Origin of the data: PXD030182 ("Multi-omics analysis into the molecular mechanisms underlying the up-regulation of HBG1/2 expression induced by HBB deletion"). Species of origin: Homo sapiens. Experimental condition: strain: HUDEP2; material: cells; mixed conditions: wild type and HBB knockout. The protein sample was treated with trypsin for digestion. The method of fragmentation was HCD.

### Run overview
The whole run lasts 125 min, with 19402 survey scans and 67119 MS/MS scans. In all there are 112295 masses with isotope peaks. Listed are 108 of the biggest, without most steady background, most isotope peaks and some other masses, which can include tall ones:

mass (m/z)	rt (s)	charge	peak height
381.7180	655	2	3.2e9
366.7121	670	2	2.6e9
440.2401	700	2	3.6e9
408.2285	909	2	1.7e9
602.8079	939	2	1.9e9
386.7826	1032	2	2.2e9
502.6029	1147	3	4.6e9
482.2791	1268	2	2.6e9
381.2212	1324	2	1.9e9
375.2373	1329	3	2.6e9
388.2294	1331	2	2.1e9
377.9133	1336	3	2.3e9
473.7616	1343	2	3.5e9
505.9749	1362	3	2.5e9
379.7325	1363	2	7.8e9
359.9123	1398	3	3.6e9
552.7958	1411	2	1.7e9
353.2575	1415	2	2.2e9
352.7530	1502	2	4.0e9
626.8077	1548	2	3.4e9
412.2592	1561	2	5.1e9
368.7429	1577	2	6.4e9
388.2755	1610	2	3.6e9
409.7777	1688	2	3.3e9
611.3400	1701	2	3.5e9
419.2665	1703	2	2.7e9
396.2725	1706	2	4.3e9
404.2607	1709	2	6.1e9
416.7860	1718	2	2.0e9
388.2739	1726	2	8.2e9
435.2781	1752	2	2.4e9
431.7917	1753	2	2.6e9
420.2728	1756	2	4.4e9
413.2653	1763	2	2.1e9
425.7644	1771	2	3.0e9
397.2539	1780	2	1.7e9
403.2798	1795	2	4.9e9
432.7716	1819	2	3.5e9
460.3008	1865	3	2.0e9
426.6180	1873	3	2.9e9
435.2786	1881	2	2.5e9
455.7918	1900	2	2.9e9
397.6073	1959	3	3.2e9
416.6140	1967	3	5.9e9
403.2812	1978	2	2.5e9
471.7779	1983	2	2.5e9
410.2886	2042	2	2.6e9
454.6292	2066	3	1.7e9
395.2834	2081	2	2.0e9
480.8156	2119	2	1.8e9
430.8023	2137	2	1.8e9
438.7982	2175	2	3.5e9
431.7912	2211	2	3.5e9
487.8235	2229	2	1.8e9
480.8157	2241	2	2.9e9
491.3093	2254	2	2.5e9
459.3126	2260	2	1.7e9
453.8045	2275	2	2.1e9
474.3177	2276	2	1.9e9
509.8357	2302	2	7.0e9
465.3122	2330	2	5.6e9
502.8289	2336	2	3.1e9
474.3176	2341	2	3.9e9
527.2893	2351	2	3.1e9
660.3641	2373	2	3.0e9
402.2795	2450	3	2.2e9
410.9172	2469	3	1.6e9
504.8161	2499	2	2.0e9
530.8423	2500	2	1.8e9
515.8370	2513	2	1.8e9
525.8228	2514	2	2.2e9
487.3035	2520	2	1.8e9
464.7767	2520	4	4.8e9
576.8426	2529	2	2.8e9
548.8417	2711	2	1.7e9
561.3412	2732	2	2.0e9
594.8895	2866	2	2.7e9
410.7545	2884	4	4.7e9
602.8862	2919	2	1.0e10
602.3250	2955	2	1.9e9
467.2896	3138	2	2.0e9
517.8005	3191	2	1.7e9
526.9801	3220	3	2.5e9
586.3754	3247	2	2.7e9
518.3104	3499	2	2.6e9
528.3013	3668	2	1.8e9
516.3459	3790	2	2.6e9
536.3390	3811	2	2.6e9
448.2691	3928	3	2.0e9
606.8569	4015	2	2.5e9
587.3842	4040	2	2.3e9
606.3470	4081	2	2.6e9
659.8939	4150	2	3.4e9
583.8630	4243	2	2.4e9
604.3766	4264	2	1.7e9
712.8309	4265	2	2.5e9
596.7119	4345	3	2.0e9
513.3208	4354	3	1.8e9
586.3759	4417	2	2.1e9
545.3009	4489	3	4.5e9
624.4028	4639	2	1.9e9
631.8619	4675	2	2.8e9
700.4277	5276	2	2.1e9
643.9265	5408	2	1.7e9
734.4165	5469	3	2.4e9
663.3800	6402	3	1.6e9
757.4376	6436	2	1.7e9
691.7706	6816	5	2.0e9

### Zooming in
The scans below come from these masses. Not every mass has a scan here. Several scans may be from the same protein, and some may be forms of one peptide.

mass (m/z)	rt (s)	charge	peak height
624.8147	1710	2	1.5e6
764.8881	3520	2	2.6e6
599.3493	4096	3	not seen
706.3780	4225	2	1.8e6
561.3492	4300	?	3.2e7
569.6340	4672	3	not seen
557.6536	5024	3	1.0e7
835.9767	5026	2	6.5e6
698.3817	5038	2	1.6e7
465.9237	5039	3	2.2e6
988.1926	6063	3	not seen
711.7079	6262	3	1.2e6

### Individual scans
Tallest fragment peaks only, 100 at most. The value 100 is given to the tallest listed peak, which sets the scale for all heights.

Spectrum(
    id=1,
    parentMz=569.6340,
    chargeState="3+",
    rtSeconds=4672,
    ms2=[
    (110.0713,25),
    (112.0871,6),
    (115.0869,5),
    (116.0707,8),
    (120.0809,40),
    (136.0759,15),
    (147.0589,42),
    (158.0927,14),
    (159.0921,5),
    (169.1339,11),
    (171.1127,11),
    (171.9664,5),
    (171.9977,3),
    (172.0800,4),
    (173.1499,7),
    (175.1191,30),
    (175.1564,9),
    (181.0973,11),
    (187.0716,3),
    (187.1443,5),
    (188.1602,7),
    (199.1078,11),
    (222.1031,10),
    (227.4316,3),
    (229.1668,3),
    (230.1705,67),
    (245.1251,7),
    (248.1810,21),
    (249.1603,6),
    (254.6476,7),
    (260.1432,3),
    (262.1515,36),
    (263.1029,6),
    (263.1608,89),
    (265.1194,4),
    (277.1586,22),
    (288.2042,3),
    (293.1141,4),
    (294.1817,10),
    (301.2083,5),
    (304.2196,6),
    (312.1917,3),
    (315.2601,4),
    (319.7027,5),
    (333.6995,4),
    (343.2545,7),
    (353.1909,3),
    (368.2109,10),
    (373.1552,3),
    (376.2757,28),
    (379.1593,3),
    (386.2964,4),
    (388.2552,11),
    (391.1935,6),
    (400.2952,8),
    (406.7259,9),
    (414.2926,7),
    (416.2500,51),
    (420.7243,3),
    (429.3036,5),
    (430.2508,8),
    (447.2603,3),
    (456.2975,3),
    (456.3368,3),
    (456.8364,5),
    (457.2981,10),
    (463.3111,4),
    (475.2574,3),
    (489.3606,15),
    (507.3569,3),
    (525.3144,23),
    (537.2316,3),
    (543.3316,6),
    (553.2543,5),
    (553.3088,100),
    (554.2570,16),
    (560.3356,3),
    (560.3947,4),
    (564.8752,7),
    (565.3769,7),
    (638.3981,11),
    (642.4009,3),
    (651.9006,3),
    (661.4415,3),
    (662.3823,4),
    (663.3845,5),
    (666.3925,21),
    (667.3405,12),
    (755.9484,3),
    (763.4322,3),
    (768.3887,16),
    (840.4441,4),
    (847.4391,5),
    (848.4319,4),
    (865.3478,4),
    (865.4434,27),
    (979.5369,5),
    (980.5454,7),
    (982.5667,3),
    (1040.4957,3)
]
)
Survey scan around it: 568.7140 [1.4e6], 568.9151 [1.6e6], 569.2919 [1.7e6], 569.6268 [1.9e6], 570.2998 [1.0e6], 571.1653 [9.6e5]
Annotated peaks: 175.1191 is y1+ +R, 262.1515 is y2+ +S, 391.1935 is y3+ +E, 554.2570 is y4+ +Y, 667.3405 is y5+ +L, 768.3887 is y6+ +T, 865.4434 is y7+ +P, 416.2500 is b1+ +[+229.1629]-W, 553.3088 is b2+ +H, 277.1586 is b2++, 666.3925 is b3+ +L, 333.6995 is b3++, 840.4441 is b4+ +C[+71.0371], 420.7243 is b4++, 158.0927 is y1-NH3+, 245.1251 is y2-NH3+, 537.2316 is y4-NH3+, 847.4391 is y7-H2O+, 388.2552 is a1+, 525.3144 is a2+, 638.3981 is a3+, 171.1127 is PT-CO internal, 181.0973 is PT-H2O internal, 199.1078 is PT internal, 265.1194 is YE-CO internal, 293.1141 is YE internal, 294.1817 is PTL-H2O internal, 312.1917 is PTL internal, 373.1552 is C[+71.0371]PT internal, 475.2574 is PTLY internal, 110.0713 is imm(H), 112.0871 is imm(R-NH3), 136.0759 is imm(Y), 159.0921 is imm(W), 230.1705 is cleaved tag
Best match: [+229.1629]-WHLC[+71.0371]PTLYESR at M+2
Certainty: 0.90

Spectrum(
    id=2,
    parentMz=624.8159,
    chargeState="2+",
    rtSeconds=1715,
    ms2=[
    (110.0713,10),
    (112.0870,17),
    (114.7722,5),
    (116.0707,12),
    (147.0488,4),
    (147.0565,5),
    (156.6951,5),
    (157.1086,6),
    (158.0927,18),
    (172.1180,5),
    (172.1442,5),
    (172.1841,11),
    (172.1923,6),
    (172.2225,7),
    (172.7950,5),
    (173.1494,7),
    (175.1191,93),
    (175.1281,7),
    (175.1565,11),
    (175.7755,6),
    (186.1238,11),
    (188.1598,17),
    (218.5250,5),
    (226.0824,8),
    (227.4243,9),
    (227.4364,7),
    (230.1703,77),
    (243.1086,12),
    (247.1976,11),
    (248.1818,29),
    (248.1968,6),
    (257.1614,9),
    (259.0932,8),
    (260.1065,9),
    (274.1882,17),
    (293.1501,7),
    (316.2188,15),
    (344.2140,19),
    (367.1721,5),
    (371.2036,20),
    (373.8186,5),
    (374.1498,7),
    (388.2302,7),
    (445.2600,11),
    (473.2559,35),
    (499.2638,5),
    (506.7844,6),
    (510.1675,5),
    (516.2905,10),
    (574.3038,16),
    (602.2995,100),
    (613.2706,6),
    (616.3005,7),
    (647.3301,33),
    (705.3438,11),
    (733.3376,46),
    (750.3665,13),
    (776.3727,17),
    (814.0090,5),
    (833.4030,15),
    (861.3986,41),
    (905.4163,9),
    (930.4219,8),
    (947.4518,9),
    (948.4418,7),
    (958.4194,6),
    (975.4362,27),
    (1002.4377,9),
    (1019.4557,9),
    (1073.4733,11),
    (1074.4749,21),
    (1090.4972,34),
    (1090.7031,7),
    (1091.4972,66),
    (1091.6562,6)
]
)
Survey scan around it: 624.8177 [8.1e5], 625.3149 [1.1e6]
Annotated peaks: 175.1191 is y1+ +R, 274.1882 is y2+ +V, 388.2302 is y3+ +N, 516.2905 is y4+ +Q, 647.3301 is y5+ +M, 776.3727 is y6+ +E, 905.4163 is y7+ +E, 344.2140 is b1+ +[+229.1629]-N, 473.2559 is b2+ +E, 602.2995 is b3+ +E, 733.3376 is b4+ +M, 861.3986 is b5+ +Q, 975.4362 is b6+ +N, 157.1086 is y1-H2O+, 158.0927 is y1-NH3+, 257.1614 is y2-NH3+, 371.2036 is y3-NH3+, 499.2638 is y4-NH3+, 958.4194 is b6-NH3+, 316.2188 is a1+, 445.2600 is a2+, 574.3038 is a3+, 705.3438 is a4+, 833.4030 is a5+, 947.4518 is a6+, 616.3005 is p-NH3++, 243.1086 is QN internal, 259.0932 is EE internal, 260.1065 is MQ internal, 374.1498 is MQN internal, 112.0870 is imm(R-NH3), 230.1703 is cleaved tag
Best match: [+229.1629]-NEEMQNVR
Certainty: 0.99

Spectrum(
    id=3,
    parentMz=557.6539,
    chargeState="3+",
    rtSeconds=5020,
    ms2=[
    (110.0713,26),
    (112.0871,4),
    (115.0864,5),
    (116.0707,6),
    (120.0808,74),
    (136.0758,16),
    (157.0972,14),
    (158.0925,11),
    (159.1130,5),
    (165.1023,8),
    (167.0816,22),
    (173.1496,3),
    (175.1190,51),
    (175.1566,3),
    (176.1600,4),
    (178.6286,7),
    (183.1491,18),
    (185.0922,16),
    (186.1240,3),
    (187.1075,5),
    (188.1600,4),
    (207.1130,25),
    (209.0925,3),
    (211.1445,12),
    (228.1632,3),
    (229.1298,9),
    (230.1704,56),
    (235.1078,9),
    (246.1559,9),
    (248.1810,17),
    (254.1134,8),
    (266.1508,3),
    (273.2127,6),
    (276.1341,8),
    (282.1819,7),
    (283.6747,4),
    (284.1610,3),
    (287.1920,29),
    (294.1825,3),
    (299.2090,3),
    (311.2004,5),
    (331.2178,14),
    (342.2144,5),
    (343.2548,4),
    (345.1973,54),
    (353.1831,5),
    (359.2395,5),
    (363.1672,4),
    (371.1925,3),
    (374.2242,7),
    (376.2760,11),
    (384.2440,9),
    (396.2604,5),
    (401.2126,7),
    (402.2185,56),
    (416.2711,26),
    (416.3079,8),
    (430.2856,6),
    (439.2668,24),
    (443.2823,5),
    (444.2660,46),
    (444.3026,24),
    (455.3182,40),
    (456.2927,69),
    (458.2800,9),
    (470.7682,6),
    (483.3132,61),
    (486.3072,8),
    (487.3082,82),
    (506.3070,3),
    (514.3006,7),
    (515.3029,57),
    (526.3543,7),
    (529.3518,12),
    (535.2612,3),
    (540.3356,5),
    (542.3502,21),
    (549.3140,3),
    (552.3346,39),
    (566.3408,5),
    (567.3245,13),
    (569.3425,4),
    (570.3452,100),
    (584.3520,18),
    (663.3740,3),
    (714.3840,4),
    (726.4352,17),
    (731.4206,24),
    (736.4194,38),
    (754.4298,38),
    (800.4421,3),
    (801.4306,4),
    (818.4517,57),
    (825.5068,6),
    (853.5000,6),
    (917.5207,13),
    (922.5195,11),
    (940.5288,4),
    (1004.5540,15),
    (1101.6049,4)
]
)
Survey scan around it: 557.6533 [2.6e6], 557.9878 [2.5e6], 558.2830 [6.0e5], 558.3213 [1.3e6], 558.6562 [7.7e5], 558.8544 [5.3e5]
Annotated peaks: 175.1190 is y1+ +R, 246.1559 is y2+ +A, 359.2395 is y3+ +L, 456.2927 is y4+ +P, 584.3520 is y5+ +Q, 731.4206 is y6+ +F, 818.4517 is y7+ +S, 917.5207 is y8+ +V, 1004.5540 is y9+ +S, 1101.6049 is y10+ +P, 287.1920 is b1+ +[+229.1629]-G, 384.2440 is b2+ +P, 483.3132 is b3+ +V, 570.3452 is b4+ +S, 754.4298 is b6+ +PS, 853.5000 is b7+ +V, 940.5288 is b8+ +S, 158.0925 is y1-NH3+, 229.1298 is y2-NH3+, 342.2144 is y3-NH3+, 439.2668 is y4-NH3+, 567.3245 is y5-NH3+, 800.4421 is y7-H2O+, 801.4306 is y7-NH3+, 401.2126 is y7-NH3++, 552.3346 is b4-H2O+, 736.4194 is b6-H2O+, 922.5195 is b8-H2O+, 455.3182 is a3+, 542.3502 is a4+, 726.4352 is a6+, 825.5068 is a7+, 157.0972 is SP-CO internal, 159.1130 is VS-CO internal, 167.0816 is SP-H2O internal, 183.1491 is PL-CO internal, 185.0922 is SP internal, 187.1075 is VS internal, 207.1130 is SF-CO internal, 211.1445 is PL internal, 235.1078 is SF internal, 266.1508 is PVS-H2O internal, 276.1341 is FQ internal, 282.1819 is PLA internal, 284.1610 is PVS internal, 363.1672 is SFQ internal, 371.1925 is VSPS internal, 112.0871 is imm(R-NH3), 120.0808 is imm(F), 230.1704 is cleaved tag
Best match: [+229.1629]-GPVSPSVSFQPLAR
Certainty: 0.99

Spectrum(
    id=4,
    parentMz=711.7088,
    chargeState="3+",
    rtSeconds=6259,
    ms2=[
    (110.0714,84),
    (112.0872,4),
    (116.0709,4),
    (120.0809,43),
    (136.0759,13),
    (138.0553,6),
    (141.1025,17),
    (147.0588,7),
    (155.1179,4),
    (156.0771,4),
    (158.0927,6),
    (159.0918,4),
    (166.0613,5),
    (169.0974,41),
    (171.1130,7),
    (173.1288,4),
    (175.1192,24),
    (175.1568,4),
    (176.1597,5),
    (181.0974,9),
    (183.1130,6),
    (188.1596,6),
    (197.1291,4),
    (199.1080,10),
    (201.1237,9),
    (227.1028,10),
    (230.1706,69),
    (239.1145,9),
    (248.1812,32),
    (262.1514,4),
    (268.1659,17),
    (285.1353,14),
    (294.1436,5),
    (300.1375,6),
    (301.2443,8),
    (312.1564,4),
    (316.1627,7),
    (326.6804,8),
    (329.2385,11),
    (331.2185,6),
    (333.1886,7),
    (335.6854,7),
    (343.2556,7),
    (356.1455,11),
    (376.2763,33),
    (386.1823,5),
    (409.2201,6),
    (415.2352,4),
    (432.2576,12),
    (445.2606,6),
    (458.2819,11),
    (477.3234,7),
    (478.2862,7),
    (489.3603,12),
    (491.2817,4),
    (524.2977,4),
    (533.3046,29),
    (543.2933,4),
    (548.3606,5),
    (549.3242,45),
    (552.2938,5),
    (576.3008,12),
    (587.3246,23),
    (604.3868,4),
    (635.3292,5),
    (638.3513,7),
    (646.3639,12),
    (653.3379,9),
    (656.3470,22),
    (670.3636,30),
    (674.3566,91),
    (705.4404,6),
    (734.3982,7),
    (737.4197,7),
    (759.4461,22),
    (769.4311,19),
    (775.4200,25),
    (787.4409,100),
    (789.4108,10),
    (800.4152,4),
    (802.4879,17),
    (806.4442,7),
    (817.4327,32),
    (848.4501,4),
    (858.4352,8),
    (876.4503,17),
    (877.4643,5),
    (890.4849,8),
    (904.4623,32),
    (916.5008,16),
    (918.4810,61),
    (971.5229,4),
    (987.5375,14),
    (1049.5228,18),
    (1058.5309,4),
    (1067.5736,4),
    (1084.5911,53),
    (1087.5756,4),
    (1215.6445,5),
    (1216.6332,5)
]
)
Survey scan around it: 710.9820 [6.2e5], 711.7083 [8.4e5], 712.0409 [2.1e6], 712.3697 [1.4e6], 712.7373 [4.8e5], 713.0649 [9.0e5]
Annotated peaks: 175.1192 is y1+ +R, 262.1514 is y2+ +S, 333.1886 is y3+ +A, 432.2576 is y4+ +V, 533.3046 is y5+ +T, 670.3636 is y6+ +H, 335.6854 is y6++, 817.4327 is y7+ +F, 409.2201 is y7++, 916.5008 is y8+ +V, 987.5375 is y9+ +A, 1084.5911 is y10+ +P, 329.2385 is b1+ +[+229.1629]-V, 458.2819 is b2+ +E, 587.3246 is b3+ +E, 674.3566 is b4+ +S, 787.4409 is b5+ +L, 918.4810 is b6+ +M, 1049.5228 is b7+ +M, 158.0927 is y1-NH3+, 316.1627 is y3-NH3+, 415.2352 is y4-NH3+, 653.3379 is y6-NH3+, 326.6804 is y6-H2O++, 1067.5736 is y10-NH3+, 656.3470 is b4-H2O+, 769.4311 is b5-H2O+, 301.2443 is a1+, 646.3639 is a4+, 759.4461 is a5+, 890.4849 is a6+, 141.1025 is PA-CO internal, 169.0974 is PA internal, 171.1130 is AV internal, 173.1288 is SL-CO internal, 183.1130 is SL-H2O internal, 201.1237 is SL internal, 239.1145 is HT internal, 268.1659 is PAV internal, 285.1353 is FH internal, 300.1375 is MPA internal, 386.1823 is FHT internal, 552.2938 is PAVFH internal, 110.0714 is imm(H), 112.0872 is imm(R-NH3), 120.0809 is imm(F), 230.1706 is cleaved tag
Best match: [+229.1629]-VEESLMMPAVFHTVASR
Certainty: 0.99

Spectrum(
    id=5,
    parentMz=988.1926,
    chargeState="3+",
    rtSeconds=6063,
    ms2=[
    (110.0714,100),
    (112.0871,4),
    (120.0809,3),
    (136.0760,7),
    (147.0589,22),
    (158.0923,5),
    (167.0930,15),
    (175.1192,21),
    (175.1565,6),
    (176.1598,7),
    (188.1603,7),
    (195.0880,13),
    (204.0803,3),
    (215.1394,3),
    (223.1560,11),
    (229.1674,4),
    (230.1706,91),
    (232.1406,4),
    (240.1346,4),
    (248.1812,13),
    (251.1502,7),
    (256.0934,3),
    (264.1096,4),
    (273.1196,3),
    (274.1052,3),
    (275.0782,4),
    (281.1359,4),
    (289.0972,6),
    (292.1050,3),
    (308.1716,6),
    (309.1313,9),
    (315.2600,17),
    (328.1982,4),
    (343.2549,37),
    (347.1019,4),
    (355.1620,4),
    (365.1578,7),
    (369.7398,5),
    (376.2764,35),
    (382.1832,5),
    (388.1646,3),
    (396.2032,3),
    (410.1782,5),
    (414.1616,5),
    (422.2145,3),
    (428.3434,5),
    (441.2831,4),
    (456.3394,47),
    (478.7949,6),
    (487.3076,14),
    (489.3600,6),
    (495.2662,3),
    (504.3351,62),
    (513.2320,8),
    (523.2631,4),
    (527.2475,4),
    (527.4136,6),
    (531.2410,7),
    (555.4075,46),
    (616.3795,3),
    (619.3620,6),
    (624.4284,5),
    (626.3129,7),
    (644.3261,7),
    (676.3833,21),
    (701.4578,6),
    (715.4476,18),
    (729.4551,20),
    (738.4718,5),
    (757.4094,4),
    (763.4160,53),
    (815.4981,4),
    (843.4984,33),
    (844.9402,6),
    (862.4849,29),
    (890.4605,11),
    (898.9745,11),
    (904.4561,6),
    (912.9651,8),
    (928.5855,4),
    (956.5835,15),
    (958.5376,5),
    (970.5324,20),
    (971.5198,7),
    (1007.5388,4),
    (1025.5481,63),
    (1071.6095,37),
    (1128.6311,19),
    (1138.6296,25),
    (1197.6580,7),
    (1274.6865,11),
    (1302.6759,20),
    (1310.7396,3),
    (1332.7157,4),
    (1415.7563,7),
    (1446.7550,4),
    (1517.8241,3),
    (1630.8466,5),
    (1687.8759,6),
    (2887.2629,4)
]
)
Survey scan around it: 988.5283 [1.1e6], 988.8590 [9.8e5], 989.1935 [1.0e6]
Annotated peaks: 376.2764 is y1+ +K[+229.1629], 504.3351 is y2+ +Q, 619.3620 is y3+ +D, 676.3833 is y4+ +G, 763.4160 is y5+ +S, 862.4849 is y6+ +V, 1025.5481 is y7+ +Y, 1138.6296 is y8+ +I, 1332.7157 is y10+ +GH, 1446.7550 is y11+ +N, 343.2549 is b1+ +[+229.1629]-L, 456.3394 is b2+ +L, 555.4075 is b3+ +V, 729.4551 is b4+ +C[+71.0371], 843.4984 is b5+ +N, 956.5835 is b6+ +I, 1071.6095 is b7+ +D, 1128.6311 is b8+ +G, 1302.6759 is b9+ +C[+71.0371], 1415.7563 is b10+ +L, 1630.8466 is b12+ +TN, 1687.8759 is b13+ +G, 912.9651 is b14++ +H, 487.3076 is y2-NH3+, 1007.5388 is y7-H2O+, 904.4561 is b14-NH3++, 315.2600 is a1+, 428.3434 is a2+, 527.4136 is a3+, 701.4578 is a4+, 815.4981 is a5+, 928.5855 is a6+, 1274.6865 is a9+, 167.0930 is GH-CO internal, 195.0880 is GH internal, 215.1394 is LT internal, 223.1560 is HI-CO internal, 251.1502 is HI internal, 273.1196 is TNG internal, 289.0972 is C[+71.0371]N internal, 308.1716 is GHI internal, 309.1313 is NGH internal, 347.1019 is DGC[+71.0371] internal, 388.1646 is VC[+71.0371]N internal, 410.1782 is TNGH internal, 422.2145 is NGHI internal, 110.0714 is imm(H), 136.0760 is imm(Y), 230.1706 is cleaved tag
Best match: [+229.1629]-LLVC[+71.0371]NIDGC[+71.0371]LTNGHIYVSGDQK[+229.1629]
Certainty: 0.90

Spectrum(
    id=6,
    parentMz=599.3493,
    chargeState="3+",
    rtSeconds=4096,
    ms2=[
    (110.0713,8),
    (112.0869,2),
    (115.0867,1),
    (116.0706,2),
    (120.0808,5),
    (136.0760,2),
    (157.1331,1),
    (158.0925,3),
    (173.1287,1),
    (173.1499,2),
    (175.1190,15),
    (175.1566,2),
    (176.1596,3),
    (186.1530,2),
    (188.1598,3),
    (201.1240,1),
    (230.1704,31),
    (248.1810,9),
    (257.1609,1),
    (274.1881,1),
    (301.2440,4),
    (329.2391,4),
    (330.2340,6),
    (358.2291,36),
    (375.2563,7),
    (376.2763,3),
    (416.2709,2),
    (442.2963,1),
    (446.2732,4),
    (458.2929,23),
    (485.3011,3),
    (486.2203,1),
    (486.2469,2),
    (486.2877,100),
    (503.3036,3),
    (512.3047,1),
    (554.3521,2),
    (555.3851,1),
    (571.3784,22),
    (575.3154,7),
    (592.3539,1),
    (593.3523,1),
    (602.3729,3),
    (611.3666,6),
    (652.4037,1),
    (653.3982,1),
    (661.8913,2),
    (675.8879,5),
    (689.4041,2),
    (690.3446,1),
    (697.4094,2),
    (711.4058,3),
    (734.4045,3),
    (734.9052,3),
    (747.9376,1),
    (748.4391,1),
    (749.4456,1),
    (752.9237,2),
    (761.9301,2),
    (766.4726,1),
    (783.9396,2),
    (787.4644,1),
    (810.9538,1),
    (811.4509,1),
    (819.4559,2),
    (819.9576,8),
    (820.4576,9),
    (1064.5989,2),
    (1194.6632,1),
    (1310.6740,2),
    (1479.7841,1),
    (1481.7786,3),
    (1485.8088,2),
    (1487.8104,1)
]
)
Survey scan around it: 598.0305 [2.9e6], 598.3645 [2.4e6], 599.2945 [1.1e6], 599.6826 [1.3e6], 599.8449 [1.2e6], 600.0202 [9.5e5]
Annotated peaks: 175.1190 is y1+ +R, 274.1881 is y2+ +V, 446.2732 is y4+ +AT, 575.3154 is y5+ +E, 690.3446 is y6+ +D, 1194.6632 is y8+ +FK[+229.1629], 734.4045 is y11++ +SSV, 329.2391 is b1+ +[+229.1629]-V, 416.2709 is b2+ +S, 503.3036 is b3+ +S, 602.3729 is b4+ +V, 749.4456 is b5+ +F, 611.3666 is b7++ +K[+229.1629]D, 675.8879 is b8++ +E, 711.4058 is b9++ +A, 761.9301 is b10++ +T, 158.0925 is y1-NH3+, 257.1609 is y2-NH3+, 752.9237 is b10-H2O++, 301.2440 is a1+, 112.0869 is imm(R-NH3), 120.0808 is imm(F), 230.1704 is cleaved tag, 734.9052 is y11++ isotope
Best match: [+229.1629]-VSSVFK[+229.1629]DEATVR
Certainty: 0.99

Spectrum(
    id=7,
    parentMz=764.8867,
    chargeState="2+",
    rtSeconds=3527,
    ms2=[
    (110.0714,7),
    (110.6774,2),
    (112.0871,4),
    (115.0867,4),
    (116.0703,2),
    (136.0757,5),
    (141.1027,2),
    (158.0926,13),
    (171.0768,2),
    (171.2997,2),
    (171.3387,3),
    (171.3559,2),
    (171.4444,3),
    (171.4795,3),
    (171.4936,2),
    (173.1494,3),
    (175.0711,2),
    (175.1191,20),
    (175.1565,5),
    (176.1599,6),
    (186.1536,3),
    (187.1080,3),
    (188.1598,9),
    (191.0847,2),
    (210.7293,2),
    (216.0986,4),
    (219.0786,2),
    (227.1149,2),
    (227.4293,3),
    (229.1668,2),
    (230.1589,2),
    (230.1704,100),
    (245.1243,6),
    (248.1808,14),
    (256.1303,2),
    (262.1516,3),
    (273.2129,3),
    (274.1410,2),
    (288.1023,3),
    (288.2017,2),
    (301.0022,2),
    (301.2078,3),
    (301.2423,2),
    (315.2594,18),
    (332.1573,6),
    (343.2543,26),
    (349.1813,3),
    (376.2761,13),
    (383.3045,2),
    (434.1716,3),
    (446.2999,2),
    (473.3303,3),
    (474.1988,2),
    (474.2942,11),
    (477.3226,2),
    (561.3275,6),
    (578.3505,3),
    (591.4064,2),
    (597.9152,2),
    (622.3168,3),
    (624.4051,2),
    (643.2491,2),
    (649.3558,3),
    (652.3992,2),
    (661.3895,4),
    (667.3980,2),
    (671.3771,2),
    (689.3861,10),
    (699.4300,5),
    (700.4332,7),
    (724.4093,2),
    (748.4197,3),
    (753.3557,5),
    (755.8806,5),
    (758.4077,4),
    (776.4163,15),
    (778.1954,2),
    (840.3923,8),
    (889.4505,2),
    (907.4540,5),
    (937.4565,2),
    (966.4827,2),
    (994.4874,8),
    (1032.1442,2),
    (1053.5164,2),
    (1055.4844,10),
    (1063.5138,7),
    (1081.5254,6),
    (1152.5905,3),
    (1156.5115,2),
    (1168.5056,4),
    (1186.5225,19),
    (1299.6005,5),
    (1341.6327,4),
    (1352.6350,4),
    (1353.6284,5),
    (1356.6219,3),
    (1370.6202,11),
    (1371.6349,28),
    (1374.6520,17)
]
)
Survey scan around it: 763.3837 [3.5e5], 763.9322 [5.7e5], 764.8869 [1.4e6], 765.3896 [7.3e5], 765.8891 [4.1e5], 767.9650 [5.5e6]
Annotated peaks: 175.1191 is y1+ +R, 262.1516 is y2+ +S, 349.1813 is y3+ +S, 622.3168 is y6+ +SSV, 753.3557 is y7+ +M, 840.3923 is y8+ +S, 1055.4844 is y10+ +SQ, 1186.5225 is y11+ +M, 343.2543 is b1+ +[+229.1629]-L, 474.2942 is b2+ +M, 561.3275 is b3+ +S, 689.3861 is b4+ +Q, 776.4163 is b5+ +S, 907.4540 is b6+ +M, 994.4874 is b7+ +S, 1081.5254 is b8+ +S, 158.0926 is y1-NH3+, 245.1243 is y2-NH3+, 332.1573 is y3-NH3+, 1168.5056 is y11-H2O+, 671.3771 is b4-H2O+, 758.4077 is b5-H2O+, 889.4505 is b6-H2O+, 1063.5138 is b8-H2O+, 315.2594 is a1+, 446.2999 is a2+, 661.3895 is a4+, 748.4197 is a5+, 755.8806 is p-H2O++, 256.1303 is SSV-H2O internal, 274.1410 is SSV internal, 434.1716 is MSQS internal, 112.0871 is imm(R-NH3), 230.1704 is cleaved tag
Best match: [+229.1629]-LMSQSMSSVSSR
Certainty: 0.99

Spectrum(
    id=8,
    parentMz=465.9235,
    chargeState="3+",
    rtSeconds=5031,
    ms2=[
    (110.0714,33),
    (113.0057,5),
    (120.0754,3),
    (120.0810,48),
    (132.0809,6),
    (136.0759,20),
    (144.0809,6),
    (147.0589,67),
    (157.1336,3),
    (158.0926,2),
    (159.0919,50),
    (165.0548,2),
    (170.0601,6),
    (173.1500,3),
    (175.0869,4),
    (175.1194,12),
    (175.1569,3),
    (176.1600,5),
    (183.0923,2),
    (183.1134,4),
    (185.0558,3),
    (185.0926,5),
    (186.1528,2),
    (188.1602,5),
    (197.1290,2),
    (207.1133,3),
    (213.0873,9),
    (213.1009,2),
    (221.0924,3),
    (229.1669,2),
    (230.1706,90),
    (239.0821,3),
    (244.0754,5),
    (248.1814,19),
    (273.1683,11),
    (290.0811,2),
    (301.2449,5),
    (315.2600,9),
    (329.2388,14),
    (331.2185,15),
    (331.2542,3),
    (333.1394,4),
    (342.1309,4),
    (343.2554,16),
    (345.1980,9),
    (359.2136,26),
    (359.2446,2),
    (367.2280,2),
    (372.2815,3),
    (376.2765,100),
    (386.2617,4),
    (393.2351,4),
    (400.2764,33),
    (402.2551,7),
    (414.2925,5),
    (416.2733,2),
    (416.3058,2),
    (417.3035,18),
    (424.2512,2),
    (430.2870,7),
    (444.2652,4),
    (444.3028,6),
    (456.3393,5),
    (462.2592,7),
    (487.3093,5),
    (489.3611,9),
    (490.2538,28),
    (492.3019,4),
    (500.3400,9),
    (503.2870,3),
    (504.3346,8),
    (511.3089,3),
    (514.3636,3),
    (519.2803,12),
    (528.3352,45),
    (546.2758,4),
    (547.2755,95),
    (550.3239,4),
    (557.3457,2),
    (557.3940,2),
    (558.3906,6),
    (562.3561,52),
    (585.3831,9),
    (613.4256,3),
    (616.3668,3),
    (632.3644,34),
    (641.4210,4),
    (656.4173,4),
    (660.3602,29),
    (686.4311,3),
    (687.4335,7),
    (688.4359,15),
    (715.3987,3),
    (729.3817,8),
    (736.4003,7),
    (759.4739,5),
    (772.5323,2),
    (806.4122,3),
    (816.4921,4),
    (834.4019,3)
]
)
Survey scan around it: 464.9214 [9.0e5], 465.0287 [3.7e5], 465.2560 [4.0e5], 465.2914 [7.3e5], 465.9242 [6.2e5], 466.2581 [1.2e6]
Annotated peaks: 376.2765 is y1+ +K[+229.1629], 562.3561 is y2+ +W, 736.4003 is y3+ +C[+71.0371], 519.2803 is y6++ +MGL, 359.2136 is b1+ +[+229.1629]-E, 490.2538 is b2+ +M, 547.2755 is b3+ +G, 660.3602 is b4+ +L, 834.4019 is b5+ +C[+71.0371], 273.1683 is y2-NH3++, 331.2185 is a1+, 462.2592 is a2+, 632.3644 is a4+, 806.4122 is a5+, 159.0919 is imm(W), 230.1706 is cleaved tag
Best match: [+229.1629]-EMGLC[+71.0371]WK[+229.1629]
Certainty: 0.90

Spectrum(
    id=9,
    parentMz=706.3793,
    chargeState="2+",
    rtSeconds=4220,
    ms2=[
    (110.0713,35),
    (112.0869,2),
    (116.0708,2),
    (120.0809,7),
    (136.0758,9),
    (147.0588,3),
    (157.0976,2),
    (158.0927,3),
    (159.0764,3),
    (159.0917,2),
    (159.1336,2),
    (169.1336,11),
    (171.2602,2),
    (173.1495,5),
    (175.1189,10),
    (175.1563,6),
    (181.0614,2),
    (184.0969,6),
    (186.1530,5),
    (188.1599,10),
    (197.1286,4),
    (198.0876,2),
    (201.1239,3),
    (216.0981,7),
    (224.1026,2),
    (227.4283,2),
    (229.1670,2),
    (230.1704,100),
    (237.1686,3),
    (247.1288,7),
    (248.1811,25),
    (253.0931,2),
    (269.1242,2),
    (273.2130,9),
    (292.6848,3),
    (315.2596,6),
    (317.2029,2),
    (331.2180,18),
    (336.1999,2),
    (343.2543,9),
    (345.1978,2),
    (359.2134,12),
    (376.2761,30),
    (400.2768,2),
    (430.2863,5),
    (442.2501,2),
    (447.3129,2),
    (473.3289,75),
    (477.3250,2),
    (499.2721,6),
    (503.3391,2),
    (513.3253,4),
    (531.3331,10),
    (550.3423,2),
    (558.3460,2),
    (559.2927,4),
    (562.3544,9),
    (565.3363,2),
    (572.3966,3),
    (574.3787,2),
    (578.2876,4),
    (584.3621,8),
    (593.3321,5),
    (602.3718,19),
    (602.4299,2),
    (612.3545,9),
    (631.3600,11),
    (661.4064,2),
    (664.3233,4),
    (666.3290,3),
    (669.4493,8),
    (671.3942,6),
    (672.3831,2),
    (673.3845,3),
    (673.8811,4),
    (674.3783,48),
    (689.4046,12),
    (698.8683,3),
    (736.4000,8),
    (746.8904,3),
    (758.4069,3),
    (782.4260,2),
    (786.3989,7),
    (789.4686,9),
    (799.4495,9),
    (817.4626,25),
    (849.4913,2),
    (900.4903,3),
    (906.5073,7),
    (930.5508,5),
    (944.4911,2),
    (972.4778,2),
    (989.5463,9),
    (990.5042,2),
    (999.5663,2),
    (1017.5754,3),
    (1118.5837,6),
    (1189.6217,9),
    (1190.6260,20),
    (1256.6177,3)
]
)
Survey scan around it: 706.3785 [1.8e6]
Compared with scan 8, the neutral mass is about 16.00 Da heavier. Shared peaks include scan 8's b1+, y1+, y2+ and y3+.
Annotated peaks: 376.2761 is y1+ +K[+229.1629], 562.3544 is y2+ +W, 736.4000 is y3+ +C[+71.0371], 849.4913 is y4+ +L, 906.5073 is y5+ +G, 359.2134 is b1+ +[+229.1629]-E, 989.5463 is y6-CH4SO+, 442.2501 is b2-CH4SO+, 499.2721 is b3-CH4SO+, 612.3545 is b4-CH4SO+, 786.3989 is b5-CH4SO+, 972.4778 is b6-CH4SO+, 331.2180 is a1+, 674.3783 is p-CH4SO++, 159.0917 is imm(W), 230.1704 is cleaved tag
Best match: [+229.1629]-EM[+15.9949]GLC[+71.0371]WK[+229.1629]
Certainty: 0.90

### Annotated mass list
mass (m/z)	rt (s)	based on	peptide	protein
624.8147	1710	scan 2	[+229.1629]-NEEMQNVR	RB1CC1
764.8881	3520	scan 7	[+229.1629]-LMSQSMSSVSSR	RB1CC1
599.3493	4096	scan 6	[+229.1629]-VSSVFK[+229.1629]DEATVR	RANGAP1
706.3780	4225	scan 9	[+229.1629]-EM[+15.9949]GLC[+71.0371]WK[+229.1629]	CMAS
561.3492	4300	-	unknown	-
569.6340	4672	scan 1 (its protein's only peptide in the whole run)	[+229.1629]-WHLC[+71.0371]PTLYESR at M+2	C11orf68 (rests on one peptide)
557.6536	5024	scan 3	[+229.1629]-GPVSPSVSFQPLAR	MAVS
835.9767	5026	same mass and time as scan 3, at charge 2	[+229.1629]-GPVSPSVSFQPLAR	MAVS
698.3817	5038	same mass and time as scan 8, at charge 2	[+229.1629]-EMGLC[+71.0371]WK[+229.1629]	CMAS
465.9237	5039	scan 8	[+229.1629]-EMGLC[+71.0371]WK[+229.1629]	CMAS
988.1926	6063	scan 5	[+229.1629]-LLVC[+71.0371]NIDGC[+71.0371]LTNGHIYVSGDQK[+229.1629]	CMAS
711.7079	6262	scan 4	[+229.1629]-VEESLMMPAVFHTVASR	RB1CC1

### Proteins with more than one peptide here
- Scans 2, 4 and 7: 3 peptides of RB1-inducible coiled-coil protein 1 (RB1CC1, Q8TDY2). These scans cover residues 102-118, 1314-1321 and 1480-1491 of its 1594 residues.
- Scans 5, 8 and 9: 2 peptides of N-acylneuraminate cytidylyltransferase (CMAS, Q8NFW8). These scans cover residues 277-298 and 360-366 of its 434 residues.